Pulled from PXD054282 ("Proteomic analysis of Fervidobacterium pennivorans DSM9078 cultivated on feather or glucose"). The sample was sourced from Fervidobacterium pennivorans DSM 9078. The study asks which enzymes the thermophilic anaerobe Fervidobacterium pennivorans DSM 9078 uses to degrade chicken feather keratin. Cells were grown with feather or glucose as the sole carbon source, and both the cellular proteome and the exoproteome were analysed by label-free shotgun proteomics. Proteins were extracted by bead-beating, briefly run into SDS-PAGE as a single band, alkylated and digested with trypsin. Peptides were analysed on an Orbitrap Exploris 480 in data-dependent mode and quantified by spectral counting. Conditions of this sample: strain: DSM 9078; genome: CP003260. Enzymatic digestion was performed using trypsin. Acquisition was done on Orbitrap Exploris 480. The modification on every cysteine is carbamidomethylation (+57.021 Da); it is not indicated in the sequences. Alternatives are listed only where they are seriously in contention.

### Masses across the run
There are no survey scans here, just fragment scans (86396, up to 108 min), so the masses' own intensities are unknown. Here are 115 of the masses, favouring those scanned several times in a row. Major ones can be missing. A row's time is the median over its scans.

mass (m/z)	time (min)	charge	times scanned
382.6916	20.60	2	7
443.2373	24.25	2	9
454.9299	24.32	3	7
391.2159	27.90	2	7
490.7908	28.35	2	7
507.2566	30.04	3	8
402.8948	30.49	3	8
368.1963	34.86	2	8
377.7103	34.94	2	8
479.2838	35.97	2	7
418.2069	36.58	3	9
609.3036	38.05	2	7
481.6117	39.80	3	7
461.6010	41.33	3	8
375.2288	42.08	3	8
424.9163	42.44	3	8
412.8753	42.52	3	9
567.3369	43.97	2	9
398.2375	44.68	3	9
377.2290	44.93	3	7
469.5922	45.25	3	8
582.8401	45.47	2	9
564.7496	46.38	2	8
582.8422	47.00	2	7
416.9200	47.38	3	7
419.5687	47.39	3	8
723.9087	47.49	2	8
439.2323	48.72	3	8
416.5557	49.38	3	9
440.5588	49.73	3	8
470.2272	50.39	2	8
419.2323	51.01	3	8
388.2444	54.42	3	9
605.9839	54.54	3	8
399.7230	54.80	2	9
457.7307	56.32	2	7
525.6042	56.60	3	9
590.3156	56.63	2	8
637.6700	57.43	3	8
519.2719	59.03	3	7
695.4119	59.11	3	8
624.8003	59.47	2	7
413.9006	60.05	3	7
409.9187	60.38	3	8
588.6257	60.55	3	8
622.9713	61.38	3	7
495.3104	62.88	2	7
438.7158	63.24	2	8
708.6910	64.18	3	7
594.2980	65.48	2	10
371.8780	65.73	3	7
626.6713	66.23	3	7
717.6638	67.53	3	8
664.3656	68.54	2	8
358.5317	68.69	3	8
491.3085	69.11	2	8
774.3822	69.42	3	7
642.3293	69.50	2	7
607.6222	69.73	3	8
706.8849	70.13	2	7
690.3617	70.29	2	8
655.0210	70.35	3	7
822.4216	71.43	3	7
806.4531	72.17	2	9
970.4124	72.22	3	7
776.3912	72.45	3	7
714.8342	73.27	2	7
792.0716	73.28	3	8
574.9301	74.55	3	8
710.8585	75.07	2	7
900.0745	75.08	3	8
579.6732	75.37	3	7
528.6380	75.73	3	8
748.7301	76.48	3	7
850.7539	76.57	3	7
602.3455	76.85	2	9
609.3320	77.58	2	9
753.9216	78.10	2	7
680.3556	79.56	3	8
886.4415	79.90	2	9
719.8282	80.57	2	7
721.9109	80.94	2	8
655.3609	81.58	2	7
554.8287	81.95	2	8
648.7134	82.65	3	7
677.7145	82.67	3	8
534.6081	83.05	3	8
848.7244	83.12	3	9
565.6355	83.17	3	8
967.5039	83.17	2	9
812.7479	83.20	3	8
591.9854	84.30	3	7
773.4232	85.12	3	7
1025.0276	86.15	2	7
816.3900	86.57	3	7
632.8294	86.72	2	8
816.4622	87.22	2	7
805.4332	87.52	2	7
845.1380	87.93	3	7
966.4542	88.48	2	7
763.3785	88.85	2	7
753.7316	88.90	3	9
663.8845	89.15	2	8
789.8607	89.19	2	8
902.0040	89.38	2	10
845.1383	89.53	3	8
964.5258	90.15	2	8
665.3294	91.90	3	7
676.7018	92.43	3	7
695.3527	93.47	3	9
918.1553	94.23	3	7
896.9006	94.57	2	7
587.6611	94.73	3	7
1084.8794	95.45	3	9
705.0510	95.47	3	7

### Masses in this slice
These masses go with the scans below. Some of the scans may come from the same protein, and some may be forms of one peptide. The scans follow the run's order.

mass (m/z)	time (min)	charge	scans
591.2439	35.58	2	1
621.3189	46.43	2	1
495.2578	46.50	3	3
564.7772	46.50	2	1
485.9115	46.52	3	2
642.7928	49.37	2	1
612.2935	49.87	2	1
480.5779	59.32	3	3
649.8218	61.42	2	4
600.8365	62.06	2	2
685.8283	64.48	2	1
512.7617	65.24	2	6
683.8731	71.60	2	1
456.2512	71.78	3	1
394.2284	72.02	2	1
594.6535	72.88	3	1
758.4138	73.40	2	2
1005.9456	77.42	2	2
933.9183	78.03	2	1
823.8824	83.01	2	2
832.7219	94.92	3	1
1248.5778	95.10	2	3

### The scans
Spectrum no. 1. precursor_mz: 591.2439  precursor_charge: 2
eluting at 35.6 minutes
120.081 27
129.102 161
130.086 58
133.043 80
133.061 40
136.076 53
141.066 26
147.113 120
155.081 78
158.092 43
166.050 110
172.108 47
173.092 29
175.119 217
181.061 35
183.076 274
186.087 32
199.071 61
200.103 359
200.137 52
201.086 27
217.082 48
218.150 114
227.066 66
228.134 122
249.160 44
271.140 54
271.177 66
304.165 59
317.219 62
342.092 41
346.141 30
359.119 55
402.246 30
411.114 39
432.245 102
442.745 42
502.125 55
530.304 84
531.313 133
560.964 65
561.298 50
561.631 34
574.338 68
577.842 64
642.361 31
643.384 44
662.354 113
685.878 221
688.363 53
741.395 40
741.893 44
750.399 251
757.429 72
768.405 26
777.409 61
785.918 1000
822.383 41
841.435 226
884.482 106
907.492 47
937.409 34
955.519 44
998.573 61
Candidates:
#1 EDDCMVDVAK (prob. 0.99)
Protein: NADH:ubiquinone oxidoreductase, NADH-binding (51 kD) subunit (Ferpe_1118, H9UCH6)
Fragment ions:
129.102,y1-18
130.086,y1-17
133.043,imm C(cam)
147.113,y1
200.137,y2-18
217.082,a2
218.150,y2
227.066,b2-18
317.219,y3
342.092,b3-18
432.245,y4
502.125,b4-18
531.313,y5
662.354,y6
822.383,y7
937.409,y8

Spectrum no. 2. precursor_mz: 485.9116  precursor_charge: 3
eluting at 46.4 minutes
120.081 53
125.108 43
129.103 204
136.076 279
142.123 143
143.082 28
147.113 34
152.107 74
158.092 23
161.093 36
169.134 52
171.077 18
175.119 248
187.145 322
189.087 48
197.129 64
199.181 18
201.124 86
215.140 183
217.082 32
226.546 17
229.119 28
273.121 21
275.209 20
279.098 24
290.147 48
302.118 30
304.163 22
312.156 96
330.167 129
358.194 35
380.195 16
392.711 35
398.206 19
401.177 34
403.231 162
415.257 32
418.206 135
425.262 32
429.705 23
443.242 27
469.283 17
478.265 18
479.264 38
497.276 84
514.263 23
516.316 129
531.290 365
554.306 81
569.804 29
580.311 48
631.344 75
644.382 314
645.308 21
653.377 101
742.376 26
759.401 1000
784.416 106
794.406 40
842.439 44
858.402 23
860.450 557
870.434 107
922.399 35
Candidates:
#1 EGTKVM[Oxidation]YDILDR (prob. 0.99)
Protein: NADH:ubiquinone oxidoreductase, NADH-binding (51 kD) subunit (Ferpe_1118, H9UCH6)
Fragment ions:
136.076,imm Y
158.092,y1-17
175.119,y1
273.121,y2-17
290.147,y2
398.206,b4-18
403.231,y3
497.276,b5-18
516.316,y4
631.344,y5
794.406,y6
922.399,b8-18

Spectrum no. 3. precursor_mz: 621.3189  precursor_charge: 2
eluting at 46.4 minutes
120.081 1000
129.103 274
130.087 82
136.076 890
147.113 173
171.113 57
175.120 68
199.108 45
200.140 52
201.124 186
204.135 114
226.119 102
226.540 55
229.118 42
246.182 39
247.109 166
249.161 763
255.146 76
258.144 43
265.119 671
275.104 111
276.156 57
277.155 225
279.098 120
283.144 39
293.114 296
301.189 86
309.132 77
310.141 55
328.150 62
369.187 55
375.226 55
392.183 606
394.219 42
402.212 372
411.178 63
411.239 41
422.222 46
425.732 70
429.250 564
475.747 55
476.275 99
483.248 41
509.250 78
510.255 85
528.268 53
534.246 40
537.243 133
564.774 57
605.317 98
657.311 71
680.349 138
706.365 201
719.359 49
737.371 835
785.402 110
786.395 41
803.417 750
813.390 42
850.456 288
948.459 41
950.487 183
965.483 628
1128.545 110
Candidates:
#1 LYDIGGGHPQGK (prob. 0.99)
Protein: NADH:ubiquinone oxidoreductase, NADH-binding (51 kD) subunit (Ferpe_1118, H9UCH6)
Fragment ions:
129.103,y1-18
130.087,y1-17
136.076,imm Y
147.113,y1
171.113,int(IG)
201.124,int(DI-28)
204.135,y2
226.119,int(PQ)
229.118,int(DI)
249.161,a2
277.155,b2
279.098,int(YD)
283.144,int(PQG)
309.132,int(GGGH)
369.187,y8^2
392.183,b3
411.239,y4-18
425.732,y9^2
429.250,y4
483.248,y10^2
564.774,y11^2
680.349,y7
737.371,y8
813.390,b8
850.456,y9
948.459,y10-17
965.483,y10
1128.545,y11

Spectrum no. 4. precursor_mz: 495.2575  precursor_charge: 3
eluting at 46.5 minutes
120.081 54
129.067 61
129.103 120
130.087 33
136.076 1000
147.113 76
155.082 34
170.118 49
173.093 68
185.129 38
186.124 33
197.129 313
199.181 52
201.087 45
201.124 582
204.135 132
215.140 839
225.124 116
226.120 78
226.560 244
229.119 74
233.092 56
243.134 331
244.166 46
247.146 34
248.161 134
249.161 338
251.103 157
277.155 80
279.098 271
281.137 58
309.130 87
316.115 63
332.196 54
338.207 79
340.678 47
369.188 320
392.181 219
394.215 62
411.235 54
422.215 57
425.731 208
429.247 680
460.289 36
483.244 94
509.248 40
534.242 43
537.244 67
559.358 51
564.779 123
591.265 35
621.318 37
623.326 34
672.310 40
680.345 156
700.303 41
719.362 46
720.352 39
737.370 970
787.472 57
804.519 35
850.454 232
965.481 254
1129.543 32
Compared with scan 3, this peptide measures about 242.13 Da heavier. The peaks in common include that scan's y7, y8, y8^2, y9, y9^2, y10, y10^2 and y11^2.
Candidates:
#1 ELLYDIGGGHPQGK (prob. 0.99)
Protein: NADH:ubiquinone oxidoreductase, NADH-binding (51 kD) subunit (Ferpe_1118, H9UCH6)
Fragment ions:
129.103,y1-18
130.087,y1-17
136.076,imm Y
147.113,y1
186.124,y2-18
201.124,int(DI-28)
204.135,y2
215.140,a2
225.124,b2-18
226.120,int(PQ)
229.119,int(DI)
243.134,b2
249.161,int(LY-28)
251.103,int(YD-28)
277.155,int(LY)
279.098,int(YD)
309.130,int(GGGH)
332.196,y3
338.207,b3-18
340.678,y7^2
369.188,y8^2
392.181,int(LYD)
411.235,y4-18
425.731,y9^2
429.247,y4
483.244,y10^2
564.779,y11^2
621.318,y12^2
623.326,y6
680.345,y7
737.370,y8
850.454,y9
965.481,y10

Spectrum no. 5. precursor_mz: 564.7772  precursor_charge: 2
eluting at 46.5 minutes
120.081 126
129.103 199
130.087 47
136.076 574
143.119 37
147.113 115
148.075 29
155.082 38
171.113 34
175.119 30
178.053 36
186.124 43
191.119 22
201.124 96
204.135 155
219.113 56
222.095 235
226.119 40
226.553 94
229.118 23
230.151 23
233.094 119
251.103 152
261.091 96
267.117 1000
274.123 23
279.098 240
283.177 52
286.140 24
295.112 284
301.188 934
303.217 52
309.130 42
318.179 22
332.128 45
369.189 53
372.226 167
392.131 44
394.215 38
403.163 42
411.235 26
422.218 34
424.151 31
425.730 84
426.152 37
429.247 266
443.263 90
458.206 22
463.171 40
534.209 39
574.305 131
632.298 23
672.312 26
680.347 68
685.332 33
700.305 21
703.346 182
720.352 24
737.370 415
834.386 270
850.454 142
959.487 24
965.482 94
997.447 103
Relative to scan 3, the neutral mass is about 113.08 Da lighter. The peaks in common include that scan's y2, y4, y7, y8, y8^2, y9, y9^2 and y10. Moved by the same mass: that scan's b3 to 279.098 (b2 here), b8 to 700.305 (b7 here).
Candidates:
#1 YDIGGGHPQGK (prob. 0.98)
Protein: NADH:ubiquinone oxidoreductase, NADH-binding (51 kD) subunit (Ferpe_1118, H9UCH6)
Fragment ions:
129.103,y1-18
130.087,y1-17
136.076,imm Y
147.113,y1
186.124,y2-18
204.135,y2
251.103,a2
261.091,b2-18
279.098,b2
286.140,int(DIG)
309.130,int(GGGH)
369.189,y8^2
411.235,y4-18
425.730,y9^2
429.247,y4
672.312,a7
680.347,y7
700.305,b7
737.370,y8
850.454,y9
965.482,y10

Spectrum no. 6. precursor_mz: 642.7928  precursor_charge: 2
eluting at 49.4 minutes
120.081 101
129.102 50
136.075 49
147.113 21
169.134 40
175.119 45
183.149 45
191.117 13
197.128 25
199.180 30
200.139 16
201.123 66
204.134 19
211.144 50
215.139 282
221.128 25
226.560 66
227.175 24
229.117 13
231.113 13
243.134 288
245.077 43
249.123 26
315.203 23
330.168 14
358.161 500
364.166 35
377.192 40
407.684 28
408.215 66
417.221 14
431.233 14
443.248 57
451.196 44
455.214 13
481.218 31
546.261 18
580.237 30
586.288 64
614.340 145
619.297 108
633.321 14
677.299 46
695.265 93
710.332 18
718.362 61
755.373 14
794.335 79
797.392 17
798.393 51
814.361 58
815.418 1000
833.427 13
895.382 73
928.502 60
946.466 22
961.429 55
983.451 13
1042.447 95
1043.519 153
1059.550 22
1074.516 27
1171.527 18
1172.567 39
Candidates:
#1 LEFTVDESCGK (prob. 0.99)
Protein: NADH:ubiquinone oxidoreductase, NADH-binding (51 kD) subunit (Ferpe_1118, H9UCH6)
Fragment ions:
120.081,imm F
129.102,y1-18
147.113,y1
204.134,y2
215.139,a2
243.134,b2
364.166,y3
451.196,y4
580.237,y5
695.265,y6
794.335,y7
895.382,y8
1042.447,y9

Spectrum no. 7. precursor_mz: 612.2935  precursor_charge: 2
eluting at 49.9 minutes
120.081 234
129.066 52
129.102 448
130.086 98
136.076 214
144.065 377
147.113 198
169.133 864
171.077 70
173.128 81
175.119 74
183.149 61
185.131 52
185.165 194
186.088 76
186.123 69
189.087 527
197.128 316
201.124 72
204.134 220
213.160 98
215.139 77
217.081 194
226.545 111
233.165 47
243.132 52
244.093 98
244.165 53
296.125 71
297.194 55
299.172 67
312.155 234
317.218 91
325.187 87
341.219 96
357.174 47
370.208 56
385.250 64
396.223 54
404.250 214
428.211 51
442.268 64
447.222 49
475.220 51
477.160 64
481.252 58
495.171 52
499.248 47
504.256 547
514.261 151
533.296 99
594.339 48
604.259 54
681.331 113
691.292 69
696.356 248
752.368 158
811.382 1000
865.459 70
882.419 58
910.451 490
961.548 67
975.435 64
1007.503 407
Candidates:
#1 DTPVDYESLGK (prob. 0.99)
Protein: NADH:ubiquinone oxidoreductase, NADH-binding (51 kD) subunit (Ferpe_1118, H9UCH6)
Fragment ions:
129.102,y1-18
130.086,y1-17
136.076,imm Y
147.113,y1
169.133,int(PV-28)
173.128,int(SL-28)
186.123,y2-18
189.087,a2
197.128,int(PV)
201.124,int(SL)
204.134,y2
217.081,b2
296.125,b3-18
312.155,int(PVD)
317.218,y3
404.250,y4
475.220,int(PVDY)
495.171,int(DYES)
504.256,y9^2
533.296,y5
604.259,int(PVDYE)
691.292,b6
696.356,y6
811.382,y7
910.451,y8
1007.503,y9

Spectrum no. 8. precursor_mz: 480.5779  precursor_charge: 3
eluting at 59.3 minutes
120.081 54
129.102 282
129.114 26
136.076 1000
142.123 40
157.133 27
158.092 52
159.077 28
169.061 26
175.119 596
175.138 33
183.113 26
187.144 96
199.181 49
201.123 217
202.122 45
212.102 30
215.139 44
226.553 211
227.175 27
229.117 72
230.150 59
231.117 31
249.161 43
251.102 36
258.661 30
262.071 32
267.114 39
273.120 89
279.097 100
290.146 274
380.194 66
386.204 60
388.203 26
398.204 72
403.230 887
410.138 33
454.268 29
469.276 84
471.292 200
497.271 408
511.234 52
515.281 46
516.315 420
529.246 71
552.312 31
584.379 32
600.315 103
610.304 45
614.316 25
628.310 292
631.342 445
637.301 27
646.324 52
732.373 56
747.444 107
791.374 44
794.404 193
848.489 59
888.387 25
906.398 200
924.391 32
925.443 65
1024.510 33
Against scan 2, the neutral mass is about 16.00 Da lighter. Shared peaks include scan 2's y1, y2, y3, y4, y5 and y6.
Candidates:
#1 EGTKVMYDILDR (prob. 0.99)
Protein: NADH:ubiquinone oxidoreductase, NADH-binding (51 kD) subunit (Ferpe_1118, H9UCH6)
Fragment ions:
129.114,imm R
136.076,imm Y
158.092,y1-17
159.077,a2
169.061,b2-18
175.119,y1
199.181,int(IL-28)
201.123,int(DI-28)
227.175,int(IL)
229.117,int(DI)
230.150,int(TK)
231.117,int(VM)
251.102,int(YD-28)
258.661,y4^2
273.120,y2-17
279.097,int(YD)
290.146,y2
386.204,y3-17
398.204,b4-18
403.230,y3
410.138,int(MYD)
497.271,b5-18
515.281,b5
516.315,y4
614.316,y5-17
628.310,b6-18
631.342,y5
646.324,b6
791.374,b7-18
794.404,y6
906.398,b8-18
925.443,y7
1024.510,y8
Apparently also in the isolation window: LTYLPNLK, 2+, precursor 481.29. Ions: b2 215.139, y4 471.292, y5 584.379, y6 747.444, y7 848.489

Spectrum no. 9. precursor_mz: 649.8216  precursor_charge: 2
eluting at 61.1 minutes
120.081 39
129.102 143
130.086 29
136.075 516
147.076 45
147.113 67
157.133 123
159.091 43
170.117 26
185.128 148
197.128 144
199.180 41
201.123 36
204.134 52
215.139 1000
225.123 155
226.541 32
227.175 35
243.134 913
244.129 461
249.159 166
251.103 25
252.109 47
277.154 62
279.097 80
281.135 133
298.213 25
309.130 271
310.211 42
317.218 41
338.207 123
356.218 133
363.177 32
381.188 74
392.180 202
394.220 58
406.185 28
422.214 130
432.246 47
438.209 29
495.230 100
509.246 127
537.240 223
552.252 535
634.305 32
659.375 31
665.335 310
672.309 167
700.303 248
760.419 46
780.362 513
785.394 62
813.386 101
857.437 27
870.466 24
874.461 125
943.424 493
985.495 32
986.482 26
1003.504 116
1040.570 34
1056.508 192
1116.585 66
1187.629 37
Compared with scan 4, this peptide measures about 185.12 Da lighter. The peaks in common include that scan's b2. Shifted by that mass: scan 4's y3 to 147.076 (y1 here), y4 to 244.129 (y2 here), y6 to 438.209 (y4 here), y7 to 495.230 (y5 here), y8 to 552.252 (y6 here).
Candidates:
#1 ELLYDIGGGHPQ (prob. 0.99)
Protein: NADH:ubiquinone oxidoreductase, NADH-binding (51 kD) subunit (Ferpe_1118, H9UCH6)
Fragment ions:
136.075,imm Y
147.076,y1
199.180,int(LL-28)
215.139,a2
225.123,b2-18
227.175,int(LL)
243.134,b2
244.129,y2
249.159,int(LY-28)
251.103,int(YD-28)
252.109,int(GGH)
277.154,int(LY)
279.097,int(YD)
309.130,int(GGGH)
338.207,b3-18
356.218,b3
363.177,y3-18
381.188,y3
392.180,int(LYD)
438.209,y4
495.230,y5
552.252,y6
634.305,b5
665.335,y7
780.362,y8
943.424,y9
1056.508,y10

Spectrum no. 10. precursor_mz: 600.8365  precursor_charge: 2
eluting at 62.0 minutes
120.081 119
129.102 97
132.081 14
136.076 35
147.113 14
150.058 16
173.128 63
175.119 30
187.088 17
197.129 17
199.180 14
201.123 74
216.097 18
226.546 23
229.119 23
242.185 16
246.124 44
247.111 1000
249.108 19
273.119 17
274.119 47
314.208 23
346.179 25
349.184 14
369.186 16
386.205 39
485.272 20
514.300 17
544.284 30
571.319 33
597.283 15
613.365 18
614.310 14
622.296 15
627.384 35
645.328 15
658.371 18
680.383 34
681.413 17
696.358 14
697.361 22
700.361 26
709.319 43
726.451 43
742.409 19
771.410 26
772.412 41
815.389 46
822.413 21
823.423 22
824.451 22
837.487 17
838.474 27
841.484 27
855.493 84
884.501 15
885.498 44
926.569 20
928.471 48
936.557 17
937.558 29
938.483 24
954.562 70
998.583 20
Candidates:
#1 IKNTGLVEVPM (prob. 0.99)
Protein: NADH:ubiquinone oxidoreductase, NADH-binding (51 kD) subunit (Ferpe_1118, H9UCH6)
Fragment ions:
150.058,y1
197.129,int(VP)
201.123,int(VE-28)
216.097,int(NT)
229.119,int(VE)
242.185,b2
247.111,y2
273.119,int(NTG)
346.179,y3
386.205,int(NTGL)
514.300,b5
627.384,b6
726.451,b7
837.487,b8-18
838.474,b8-17
855.493,b8
926.569,a9
936.557,b9-18
954.562,b9

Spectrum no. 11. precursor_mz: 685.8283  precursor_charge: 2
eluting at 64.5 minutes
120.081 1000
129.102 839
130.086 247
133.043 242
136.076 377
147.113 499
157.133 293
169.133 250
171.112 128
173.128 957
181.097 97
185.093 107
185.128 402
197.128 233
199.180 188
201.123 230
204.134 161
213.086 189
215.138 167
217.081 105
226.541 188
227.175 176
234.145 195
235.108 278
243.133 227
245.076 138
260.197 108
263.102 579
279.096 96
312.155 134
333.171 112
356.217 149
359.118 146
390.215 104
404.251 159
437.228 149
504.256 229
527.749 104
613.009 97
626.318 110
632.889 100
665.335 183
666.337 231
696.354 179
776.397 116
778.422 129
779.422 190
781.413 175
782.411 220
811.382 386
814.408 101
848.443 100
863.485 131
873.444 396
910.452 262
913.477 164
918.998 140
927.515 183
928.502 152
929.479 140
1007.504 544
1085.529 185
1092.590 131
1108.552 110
Compared with scan 7, this peptide measures about 147.07 Da heavier. The peaks in common include scan 7's y1, y2, y4, y6, y7, y8, y9 and y9^2.
Candidates:
#1 FDTPVDYESLGK (prob. 0.99)
Protein: NADH:ubiquinone oxidoreductase, NADH-binding (51 kD) subunit (Ferpe_1118, H9UCH6)
Fragment ions:
120.081,imm F
129.102,y1-18
130.086,y1-17
136.076,imm Y
147.113,y1
204.134,y2
235.108,a2
263.102,b2
312.155,int(PVD)
404.251,y4
504.256,y9^2
696.354,y6
811.382,y7
910.452,y8
1007.504,y9
1108.552,y10

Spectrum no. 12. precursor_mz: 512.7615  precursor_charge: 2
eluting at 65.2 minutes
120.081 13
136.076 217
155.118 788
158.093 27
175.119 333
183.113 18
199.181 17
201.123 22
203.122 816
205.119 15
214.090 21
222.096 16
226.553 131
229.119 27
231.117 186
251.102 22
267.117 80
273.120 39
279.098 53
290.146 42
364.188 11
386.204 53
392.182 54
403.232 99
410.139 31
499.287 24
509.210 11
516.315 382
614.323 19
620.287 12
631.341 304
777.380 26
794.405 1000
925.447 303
Relative to scan 8, this peptide measures about 415.20 Da lighter. The peaks in common include that scan's y1, y2, y3, y4, y5, y6 and y7. Shifted by that mass: that scan's b6 to 231.117 (b2 here).
Candidates:
#1 VMYDILDR (prob. 0.99)
Protein: NADH:ubiquinone oxidoreductase, NADH-binding (51 kD) subunit (Ferpe_1118, H9UCH6)
Fragment ions:
136.076,imm Y
158.093,y1-17
175.119,y1
201.123,int(DI-28)
203.122,a2
229.119,int(DI)
231.117,b2
251.102,int(YD-28)
273.120,y2-17
279.098,int(YD)
290.146,y2
386.204,y3-17
392.182,int(YDI)
403.232,y3
410.139,int(MYD)
499.287,y4-17
509.210,b4
516.315,y4
631.341,y5
777.380,y6-17
794.405,y6
925.447,y7

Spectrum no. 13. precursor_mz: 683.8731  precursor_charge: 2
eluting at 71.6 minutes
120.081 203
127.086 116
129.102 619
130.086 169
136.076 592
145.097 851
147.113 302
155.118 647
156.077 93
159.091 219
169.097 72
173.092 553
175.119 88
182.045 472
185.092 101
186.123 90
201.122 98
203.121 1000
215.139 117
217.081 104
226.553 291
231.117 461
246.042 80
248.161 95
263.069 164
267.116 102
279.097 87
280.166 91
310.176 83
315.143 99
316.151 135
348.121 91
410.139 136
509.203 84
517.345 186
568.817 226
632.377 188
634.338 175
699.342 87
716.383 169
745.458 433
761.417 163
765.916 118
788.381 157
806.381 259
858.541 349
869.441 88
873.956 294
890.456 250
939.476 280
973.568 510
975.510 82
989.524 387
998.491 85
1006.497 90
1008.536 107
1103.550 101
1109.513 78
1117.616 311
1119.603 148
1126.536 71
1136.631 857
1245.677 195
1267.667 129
Against scan 12, the neutral mass is about 342.22 Da heavier. Recurring here: that scan's b2 and b4. Moved by the same mass: that scan's y1 to 517.345 (y4 here), y2 to 632.377 (y5 here), y3 to 745.458 (y6 here), y4 to 858.541 (y7 here), y5 to 973.568 (y8 here).
Candidates:
#1 VMYDILDRITK (prob. 0.99)
Protein: NADH:ubiquinone oxidoreductase, NADH-binding (51 kD) subunit (Ferpe_1118, H9UCH6)
Fragment ions:
129.102,y1-18
130.086,y1-17
136.076,imm Y
147.113,y1
203.121,a2
231.117,b2
248.161,y2
410.139,int(MYD)
509.203,b4
517.345,y4
568.817,y9^2
632.377,y5
634.338,y10^2
745.458,y6
858.541,y7
973.568,y8
1006.497,b8
1136.631,y9
1267.667,y10
Apparently also in the isolation window: TAMSEVWQKVESIREEK, 3+, precursor 684.01. Ions: b2 173.092, y6 761.417, y7 890.456, y8 989.524, y9 1117.616, y10 1245.677

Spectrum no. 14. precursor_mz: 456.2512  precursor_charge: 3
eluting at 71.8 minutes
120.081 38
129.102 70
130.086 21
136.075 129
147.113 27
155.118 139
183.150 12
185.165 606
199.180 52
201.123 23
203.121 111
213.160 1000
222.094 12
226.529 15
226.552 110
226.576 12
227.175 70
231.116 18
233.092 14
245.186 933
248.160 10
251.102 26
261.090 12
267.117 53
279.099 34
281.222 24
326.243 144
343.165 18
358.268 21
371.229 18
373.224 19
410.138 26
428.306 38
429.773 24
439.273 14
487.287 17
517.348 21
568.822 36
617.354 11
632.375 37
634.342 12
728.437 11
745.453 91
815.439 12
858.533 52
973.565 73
Same neutral mass as scan 13, in a different charge state and at about the same time. The peaks in common include that scan's y2, y4, y5, y6, y7, y8, y9^2 and y10^2.
Candidates:
#1 VMYDILDRITK (prob. 0.99)
Protein: NADH:ubiquinone oxidoreductase, NADH-binding (51 kD) subunit (Ferpe_1118, H9UCH6)
Fragment ions:
129.102,y1-18
130.086,y1-17
136.075,imm Y
147.113,y1
203.121,a2
231.116,b2
248.160,y2
429.773,y7^2
487.287,y8^2
517.348,y4
568.822,y9^2
632.375,y5
634.342,y10^2
728.437,y6-17
745.453,y6
858.533,y7
973.565,y8

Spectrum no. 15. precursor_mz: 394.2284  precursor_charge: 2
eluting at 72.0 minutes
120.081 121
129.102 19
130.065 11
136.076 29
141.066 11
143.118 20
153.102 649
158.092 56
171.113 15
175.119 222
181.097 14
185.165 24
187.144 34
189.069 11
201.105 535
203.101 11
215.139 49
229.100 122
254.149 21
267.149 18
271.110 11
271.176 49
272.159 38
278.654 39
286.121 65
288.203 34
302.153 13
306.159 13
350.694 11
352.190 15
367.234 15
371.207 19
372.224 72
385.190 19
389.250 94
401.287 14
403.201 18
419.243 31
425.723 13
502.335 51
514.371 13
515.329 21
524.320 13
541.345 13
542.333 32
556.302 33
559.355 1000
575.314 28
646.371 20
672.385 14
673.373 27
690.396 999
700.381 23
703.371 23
Candidates:
#1 PMGITLR (prob. 0.99)
Protein: NADH:ubiquinone oxidoreductase, NADH-binding (51 kD) subunit (Ferpe_1118, H9UCH6)
Fragment ions:
143.118,int(GI-28)
158.092,y1-17
171.113,int(GI)
175.119,y1
187.144,int(IT-28)
189.069,int(MG)
201.105,a2
215.139,int(IT)
229.100,b2
254.149,int(GIT-18)
271.176,y2-17
272.159,int(GIT)
286.121,b3
288.203,y2
302.153,int(MGI)
372.224,y3-17
389.250,y3
403.201,int(MGIT)
502.335,y4
541.345,y5-18
542.333,y5-17
559.355,y5
672.385,y6-18
673.373,y6-17
690.396,y6

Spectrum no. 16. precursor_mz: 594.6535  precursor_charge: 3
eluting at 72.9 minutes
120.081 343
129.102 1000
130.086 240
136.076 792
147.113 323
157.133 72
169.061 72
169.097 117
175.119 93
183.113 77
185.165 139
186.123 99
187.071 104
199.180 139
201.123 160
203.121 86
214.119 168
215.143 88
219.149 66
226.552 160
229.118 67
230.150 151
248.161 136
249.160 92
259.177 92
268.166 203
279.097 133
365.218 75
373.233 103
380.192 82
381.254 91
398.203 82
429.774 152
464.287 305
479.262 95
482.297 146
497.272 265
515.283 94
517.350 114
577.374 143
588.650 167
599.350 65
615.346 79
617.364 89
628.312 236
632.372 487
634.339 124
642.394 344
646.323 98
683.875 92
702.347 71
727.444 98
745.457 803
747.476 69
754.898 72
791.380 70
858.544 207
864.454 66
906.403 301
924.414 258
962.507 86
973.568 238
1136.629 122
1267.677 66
Against scan 8, the neutral mass is about 342.23 Da heavier. Shared peaks include that scan's b5 and b6. Moved by the same mass, divided by the ion's charge: scan 8's y1 to 517.350 (y4 here), y2 to 632.372 (y5 here), y3 to 745.457 (y6 here), y4 to 858.544 (y7 here), y4^2 to 429.774 (y7^2 here).
Candidates:
#1 EGTKVMYDILDRITK (prob. 0.99)
Protein: NADH:ubiquinone oxidoreductase, NADH-binding (51 kD) subunit (Ferpe_1118, H9UCH6)
Fragment ions:
129.102,y1-18
130.086,y1-17
136.076,imm Y
147.113,y1
169.061,b2-18
187.071,b2
201.123,int(DI-28)
229.118,int(DI)
230.150,y2-18
248.161,y2
259.177,y4^2
279.097,int(YD)
373.233,y6^2
398.203,b4-18
429.774,y7^2
497.272,b5-18
515.283,b5
517.350,y4
588.650,precursor-18^3
615.346,y5-17
628.312,b6-18
632.372,y5
634.339,y10^2
646.323,b6
683.875,y11^2
702.347,b12-18^2
727.444,y6-18
745.457,y6
791.380,b7-18
858.544,y7
906.403,b8-18
924.414,b8
973.568,y8
1136.629,y9
1267.677,y10

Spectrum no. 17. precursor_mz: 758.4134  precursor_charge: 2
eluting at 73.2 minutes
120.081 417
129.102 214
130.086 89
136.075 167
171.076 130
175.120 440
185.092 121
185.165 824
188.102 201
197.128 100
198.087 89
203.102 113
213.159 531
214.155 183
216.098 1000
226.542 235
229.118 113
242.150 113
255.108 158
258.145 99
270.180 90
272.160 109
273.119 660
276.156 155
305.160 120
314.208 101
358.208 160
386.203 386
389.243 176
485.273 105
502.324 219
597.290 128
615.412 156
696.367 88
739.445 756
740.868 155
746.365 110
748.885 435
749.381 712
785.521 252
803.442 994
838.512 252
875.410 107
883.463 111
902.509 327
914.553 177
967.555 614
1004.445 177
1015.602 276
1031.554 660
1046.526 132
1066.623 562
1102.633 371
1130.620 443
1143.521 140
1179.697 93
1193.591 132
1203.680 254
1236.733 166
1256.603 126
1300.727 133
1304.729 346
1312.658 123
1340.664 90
Candidates:
#1 NTGLVEVPM[Oxidation]GITLR (prob. 0.99)
Protein: NADH:ubiquinone oxidoreductase, NADH-binding (51 kD) subunit (Ferpe_1118, H9UCH6)
Fragment ions:
175.120,y1
188.102,a2
198.087,b2-18
216.098,b2
255.108,b3-18
270.180,int(GLV)
272.160,int(TGL)
273.119,b3
358.208,a4
386.203,b4
485.273,b5
597.290,b6-17
739.445,y7-64
803.442,y7
838.512,y8-64
902.509,y8
967.555,y9-64
1031.554,y9
1066.623,y10-64
1130.620,y10
1236.733,y12-64
1300.727,y12
Apparently also in the isolation window: VLTTSTEGIILIEK, 2+, precursor 758.94. Ions: b2 213.159, y2 276.156, b3 314.208, y4 502.324, y8 914.553, y9 1015.602, y10 1102.633, y11 1203.680, y12 1304.729

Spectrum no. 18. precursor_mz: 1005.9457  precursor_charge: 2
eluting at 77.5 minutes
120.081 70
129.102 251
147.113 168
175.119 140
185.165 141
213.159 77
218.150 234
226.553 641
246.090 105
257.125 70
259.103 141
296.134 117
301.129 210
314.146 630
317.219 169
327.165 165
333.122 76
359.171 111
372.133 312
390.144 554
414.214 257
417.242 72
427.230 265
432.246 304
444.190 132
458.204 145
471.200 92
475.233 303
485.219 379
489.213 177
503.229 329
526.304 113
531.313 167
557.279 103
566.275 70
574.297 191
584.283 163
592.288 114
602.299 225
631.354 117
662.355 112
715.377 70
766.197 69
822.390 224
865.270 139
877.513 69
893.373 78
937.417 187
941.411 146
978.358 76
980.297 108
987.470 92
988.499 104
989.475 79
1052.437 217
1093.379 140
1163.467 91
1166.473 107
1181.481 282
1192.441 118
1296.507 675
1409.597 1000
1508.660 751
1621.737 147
Compared with scan 1, the neutral mass is about 829.40 Da heavier. Recurring here: that scan's y1, y2, y3, y4, y5, y6, y7 and y8.
Candidates:
#1 GSGGMIVLDEDDCMVDVAK (prob. 0.99)
Protein: NADH:ubiquinone oxidoreductase, NADH-binding (51 kD) subunit (Ferpe_1118, H9UCH6)
Fragment ions:
129.102,y1-18
147.113,y1
185.165,int(IV-28)
213.159,int(IV)
218.150,y2
246.090,int(GGM)
259.103,b4
317.219,y3
333.122,int(SGGM)
372.133,b5-18
390.144,b5
432.246,y4
475.233,a6
485.219,b6-18
503.229,b6
531.313,y5
584.283,b7-18
602.299,b7
662.355,y6
715.377,b8
822.390,y7
937.417,y8
1052.437,y9
1163.467,y10-18
1181.481,y10
1296.507,y11
1409.597,y12
1508.660,y13
1621.737,y14

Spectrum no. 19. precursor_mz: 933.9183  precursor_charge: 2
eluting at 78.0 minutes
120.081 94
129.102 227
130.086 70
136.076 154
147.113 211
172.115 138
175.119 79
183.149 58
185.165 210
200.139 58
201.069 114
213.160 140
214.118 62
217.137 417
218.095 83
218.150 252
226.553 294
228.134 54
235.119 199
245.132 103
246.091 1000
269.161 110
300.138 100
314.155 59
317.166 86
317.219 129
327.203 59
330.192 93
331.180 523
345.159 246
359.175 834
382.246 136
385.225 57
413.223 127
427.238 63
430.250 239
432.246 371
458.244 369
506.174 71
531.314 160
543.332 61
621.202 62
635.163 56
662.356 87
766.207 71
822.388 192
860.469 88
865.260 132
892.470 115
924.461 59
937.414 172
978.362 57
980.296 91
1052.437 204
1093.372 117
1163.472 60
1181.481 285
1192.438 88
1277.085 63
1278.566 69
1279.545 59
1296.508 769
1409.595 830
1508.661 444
Against scan 18, this peptide measures about 144.05 Da lighter. The peaks in common include that scan's y6, y7, y8, y9, y10, y11, y12 and y13. Shifted by that mass: scan 18's b5 to 246.091 (b3 here), b6 to 359.175 (b4 here), b7 to 458.244 (b5 here).
Candidates:
#1 GGMIVLDEDDCMVDVAK (prob. 0.99)
Protein: NADH:ubiquinone oxidoreductase, NADH-binding (51 kD) subunit (Ferpe_1118, H9UCH6)
Fragment ions:
129.102,y1-18
130.086,y1-17
147.113,y1
185.165,int(IV-28)
200.139,y2-18
213.160,int(IV)
217.137,int(MI-28)
218.095,a3
218.150,y2
245.132,int(MI)
246.091,b3
317.219,y3
331.180,a4
359.175,b4
430.250,a5
432.246,y4
458.244,b5
506.174,int(DCMV)
531.314,y5
662.356,y6
822.388,y7
937.414,y8
1052.437,y9
1163.472,y10-18
1181.481,y10
1296.508,y11
1409.595,y12
1508.661,y13

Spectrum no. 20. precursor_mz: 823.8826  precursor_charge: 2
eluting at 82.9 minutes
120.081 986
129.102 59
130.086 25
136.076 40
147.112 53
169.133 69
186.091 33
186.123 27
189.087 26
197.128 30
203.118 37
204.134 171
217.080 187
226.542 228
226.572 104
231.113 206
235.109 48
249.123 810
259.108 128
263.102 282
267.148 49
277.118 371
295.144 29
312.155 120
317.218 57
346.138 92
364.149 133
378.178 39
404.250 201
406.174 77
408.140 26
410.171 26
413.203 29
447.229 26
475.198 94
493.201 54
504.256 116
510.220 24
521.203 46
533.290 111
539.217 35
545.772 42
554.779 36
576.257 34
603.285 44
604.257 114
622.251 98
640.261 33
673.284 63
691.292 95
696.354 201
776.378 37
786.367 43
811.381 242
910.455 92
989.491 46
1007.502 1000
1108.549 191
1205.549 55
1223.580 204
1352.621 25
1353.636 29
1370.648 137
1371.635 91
Compared with scan 11, this peptide measures about 276.11 Da heavier. Recurring here: that scan's y2, y4, y6, y7, y8, y9, y9^2 and y10. Shifted by that mass: scan 11's b2 to 539.217 (b4 here).
Candidates:
#1 EFFDTPVDYESLGK (prob. 0.99)
Protein: NADH:ubiquinone oxidoreductase, NADH-binding (51 kD) subunit (Ferpe_1118, H9UCH6)
Fragment ions:
120.081,imm F
129.102,y1-18
130.086,y1-17
136.076,imm Y
147.112,y1
169.133,int(PV-28)
186.123,y2-18
189.087,int(DT-28)
197.128,int(PV)
204.134,y2
217.080,int(DT)
235.109,int(FD-28)
249.123,a2
259.108,b2-18
263.102,int(FD)
267.148,int(FF-28)
277.118,b2
295.144,int(FF)
312.155,int(PVD)
317.218,y3
346.138,int(FDT-18)
364.149,int(FDT)
404.250,y4
406.174,b3-18
408.140,int(DYE)
410.171,int(FFD)
413.203,int(DTPV)
504.256,y9^2
521.203,b4-18
533.290,y5
539.217,b4
545.772,y10-18^2
554.779,y10^2
603.285,y11-18^2
604.257,int(PVDYE)
622.251,b5-18
640.261,b5
691.292,int(PVDYES)
696.354,y6
811.381,y7
910.455,y8
989.491,y9-18
1007.502,y9
1108.549,y10
1223.580,y11
1370.648,y12

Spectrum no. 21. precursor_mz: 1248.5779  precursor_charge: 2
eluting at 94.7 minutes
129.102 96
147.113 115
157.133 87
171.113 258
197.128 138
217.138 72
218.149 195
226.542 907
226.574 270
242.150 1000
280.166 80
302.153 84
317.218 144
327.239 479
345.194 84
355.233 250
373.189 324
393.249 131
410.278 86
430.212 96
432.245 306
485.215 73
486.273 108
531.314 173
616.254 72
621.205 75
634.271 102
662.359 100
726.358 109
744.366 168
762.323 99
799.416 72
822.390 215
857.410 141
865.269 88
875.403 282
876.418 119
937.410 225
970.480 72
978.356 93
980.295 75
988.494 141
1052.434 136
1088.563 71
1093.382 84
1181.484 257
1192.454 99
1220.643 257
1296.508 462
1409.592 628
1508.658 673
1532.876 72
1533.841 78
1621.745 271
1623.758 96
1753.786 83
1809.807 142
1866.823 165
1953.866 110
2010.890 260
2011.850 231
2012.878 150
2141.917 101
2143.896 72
Compared with scan 18, this peptide measures about 485.26 Da heavier. Shared peaks include that scan's y7, y8, y9, y10, y11, y12, y13 and y14. Shifted by that mass: that scan's b4 to 744.366 (b9 here), b5 to 875.403 (b10 here), b6 to 988.494 (b11 here).
Candidates:
#1 LGAIMGSGGMIVLDEDDCMVDVAK (prob. 0.99)
Protein: NADH:ubiquinone oxidoreductase, NADH-binding (51 kD) subunit (Ferpe_1118, H9UCH6)
Fragment ions:
129.102,y1-18
147.113,y1
171.113,b2
218.149,y2
242.150,b3
302.153,int(IMG)
317.218,y3
327.239,a4
355.233,b4
373.189,int(GAIM)
432.245,y4
486.273,b5
531.314,y5
662.359,y6
726.358,b9-18
744.366,b9
822.390,y7
857.410,b10-18
875.403,b10
937.410,y8
970.480,b11-18
988.494,b11
1052.434,y9
1181.484,y10
1296.508,y11
1409.592,y12
1508.658,y13
1621.745,y14
1809.807,y16
1866.823,y17
1953.866,y18
2010.890,y19
2141.917,y20

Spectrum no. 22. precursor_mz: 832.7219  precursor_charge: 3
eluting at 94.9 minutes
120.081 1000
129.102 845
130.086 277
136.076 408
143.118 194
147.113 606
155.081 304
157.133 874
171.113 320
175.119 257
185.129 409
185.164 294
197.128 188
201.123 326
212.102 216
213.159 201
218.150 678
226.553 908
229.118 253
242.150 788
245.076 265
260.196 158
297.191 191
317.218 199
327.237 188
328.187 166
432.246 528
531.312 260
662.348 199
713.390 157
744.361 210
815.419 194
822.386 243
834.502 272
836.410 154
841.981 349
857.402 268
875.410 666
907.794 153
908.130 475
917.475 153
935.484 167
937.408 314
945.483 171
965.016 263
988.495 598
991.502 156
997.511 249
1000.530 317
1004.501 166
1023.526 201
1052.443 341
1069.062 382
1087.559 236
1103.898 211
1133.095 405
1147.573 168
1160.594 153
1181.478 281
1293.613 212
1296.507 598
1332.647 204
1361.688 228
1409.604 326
The same neutral mass as scan 21, at another charge and at about the same time. The peaks in common include scan 21's y5, y6, y7, y8, y9, y10, y11 and y12.
Candidates:
#1 LGAIMGSGGMIVLDEDDCMVDVAK (prob. 0.99)
Protein: NADH:ubiquinone oxidoreductase, NADH-binding (51 kD) subunit (Ferpe_1118, H9UCH6)
Fragment ions:
129.102,y1-18
130.086,y1-17
143.118,a2
147.113,y1
157.133,int(AI-28)
171.113,b2
185.129,int(AI)
185.164,int(IV-28)
201.123,y2-17
213.159,int(IV)
218.150,y2
229.118,int(LD)
242.150,b3
245.076,int(DE)
317.218,y3
328.187,int(VLD)
432.246,y4
531.312,y5
662.348,y6
744.361,b9
822.386,y7
857.402,b10-18
875.410,b10
937.408,y8
988.495,b11
1052.443,y9
1087.559,b12
1181.478,y10
1296.507,y11
1409.604,y12

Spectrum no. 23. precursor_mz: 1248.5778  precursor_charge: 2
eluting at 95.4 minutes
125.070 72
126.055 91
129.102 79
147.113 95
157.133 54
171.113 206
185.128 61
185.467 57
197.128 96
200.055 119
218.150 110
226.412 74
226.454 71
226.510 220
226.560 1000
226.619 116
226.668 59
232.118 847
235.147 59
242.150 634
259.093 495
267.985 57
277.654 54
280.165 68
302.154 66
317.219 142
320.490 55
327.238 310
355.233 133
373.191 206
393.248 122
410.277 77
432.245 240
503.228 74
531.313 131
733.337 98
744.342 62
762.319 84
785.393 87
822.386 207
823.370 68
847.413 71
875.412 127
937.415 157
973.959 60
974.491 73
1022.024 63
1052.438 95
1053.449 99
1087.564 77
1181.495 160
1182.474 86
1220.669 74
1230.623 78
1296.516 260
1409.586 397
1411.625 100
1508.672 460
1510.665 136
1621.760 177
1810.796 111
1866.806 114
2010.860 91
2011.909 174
The same precursor as scan 21. Recurring here: that scan's y9, y10, y11, y12, y13, y14, y17 and y19.
Candidates:
#1 LGAIMGSGGMIVLDEDDCMVDVAK (prob. 0.99)
Protein: NADH:ubiquinone oxidoreductase, NADH-binding (51 kD) subunit (Ferpe_1118, H9UCH6)
Fragment ions:
129.102,y1-18
147.113,y1
171.113,b2
218.150,y2
242.150,b3
302.154,int(IMG)
317.219,y3
327.238,a4
355.233,b4
373.191,int(GAIM)
432.245,y4
531.313,y5
822.386,y7
847.413,a10
875.412,b10
937.415,y8
1052.438,y9
1053.449,y9 M+1
1087.564,b12
1181.495,y10
1296.516,y11
1409.586,y12
1508.672,y13
1621.760,y14
1866.806,y17
2010.860,y19

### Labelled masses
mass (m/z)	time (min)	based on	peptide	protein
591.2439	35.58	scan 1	EDDCMVDVAK	NADH:ubiquinone oxidoreductase, NADH-binding (51 kD) subunit (H9UCH6)
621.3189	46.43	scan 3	LYDIGGGHPQGK	NADH:ubiquinone oxidoreductase, NADH-binding (51 kD) subunit (H9UCH6)
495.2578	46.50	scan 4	ELLYDIGGGHPQGK	NADH:ubiquinone oxidoreductase, NADH-binding (51 kD) subunit (H9UCH6)
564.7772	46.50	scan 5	YDIGGGHPQGK	NADH:ubiquinone oxidoreductase, NADH-binding (51 kD) subunit (H9UCH6)
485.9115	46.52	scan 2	EGTKVM[Oxidation]YDILDR	NADH:ubiquinone oxidoreductase, NADH-binding (51 kD) subunit (H9UCH6)
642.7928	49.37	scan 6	LEFTVDESCGK	NADH:ubiquinone oxidoreductase, NADH-binding (51 kD) subunit (H9UCH6)
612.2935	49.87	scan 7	DTPVDYESLGK	NADH:ubiquinone oxidoreductase, NADH-binding (51 kD) subunit (H9UCH6)
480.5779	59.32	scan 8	EGTKVMYDILDR	NADH:ubiquinone oxidoreductase, NADH-binding (51 kD) subunit (H9UCH6)
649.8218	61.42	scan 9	ELLYDIGGGHPQ	NADH:ubiquinone oxidoreductase, NADH-binding (51 kD) subunit (H9UCH6)
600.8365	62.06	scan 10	IKNTGLVEVPM	NADH:ubiquinone oxidoreductase, NADH-binding (51 kD) subunit (H9UCH6)
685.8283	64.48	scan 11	FDTPVDYESLGK	NADH:ubiquinone oxidoreductase, NADH-binding (51 kD) subunit (H9UCH6)
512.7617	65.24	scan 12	VMYDILDR	NADH:ubiquinone oxidoreductase, NADH-binding (51 kD) subunit (H9UCH6)
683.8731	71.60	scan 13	VMYDILDRITK	NADH:ubiquinone oxidoreductase, NADH-binding (51 kD) subunit (H9UCH6)
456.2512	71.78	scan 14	VMYDILDRITK	NADH:ubiquinone oxidoreductase, NADH-binding (51 kD) subunit (H9UCH6)
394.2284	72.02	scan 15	PMGITLR	NADH:ubiquinone oxidoreductase, NADH-binding (51 kD) subunit (H9UCH6)
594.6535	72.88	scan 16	EGTKVMYDILDRITK	NADH:ubiquinone oxidoreductase, NADH-binding (51 kD) subunit (H9UCH6)
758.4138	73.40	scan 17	NTGLVEVPM[Oxidation]GITLR	NADH:ubiquinone oxidoreductase, NADH-binding (51 kD) subunit (H9UCH6)
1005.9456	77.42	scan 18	GSGGMIVLDEDDCMVDVAK	NADH:ubiquinone oxidoreductase, NADH-binding (51 kD) subunit (H9UCH6)
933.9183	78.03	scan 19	GGMIVLDEDDCMVDVAK	NADH:ubiquinone oxidoreductase, NADH-binding (51 kD) subunit (H9UCH6)
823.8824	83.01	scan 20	EFFDTPVDYESLGK	NADH:ubiquinone oxidoreductase, NADH-binding (51 kD) subunit (H9UCH6)
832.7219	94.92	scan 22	LGAIMGSGGMIVLDEDDCMVDVAK	NADH:ubiquinone oxidoreductase, NADH-binding (51 kD) subunit (H9UCH6)
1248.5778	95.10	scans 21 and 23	LGAIMGSGGMIVLDEDDCMVDVAK	NADH:ubiquinone oxidoreductase, NADH-binding (51 kD) subunit (H9UCH6)

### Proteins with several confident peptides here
- Scans 1, 2, 3, 4, 5, 6, 7, 8, 9, 10, 11, 12, 13, 14, 15, 16, 17, 18, 19, 20, 21, 22 and 23: 19 peptides of NADH:ubiquinone oxidoreductase, NADH-binding (51 kD) subunit (Ferpe_1118, H9UCH6). These scans cover residues 362-391, 409-446, 449-459 and 465-479 of its 609 residues.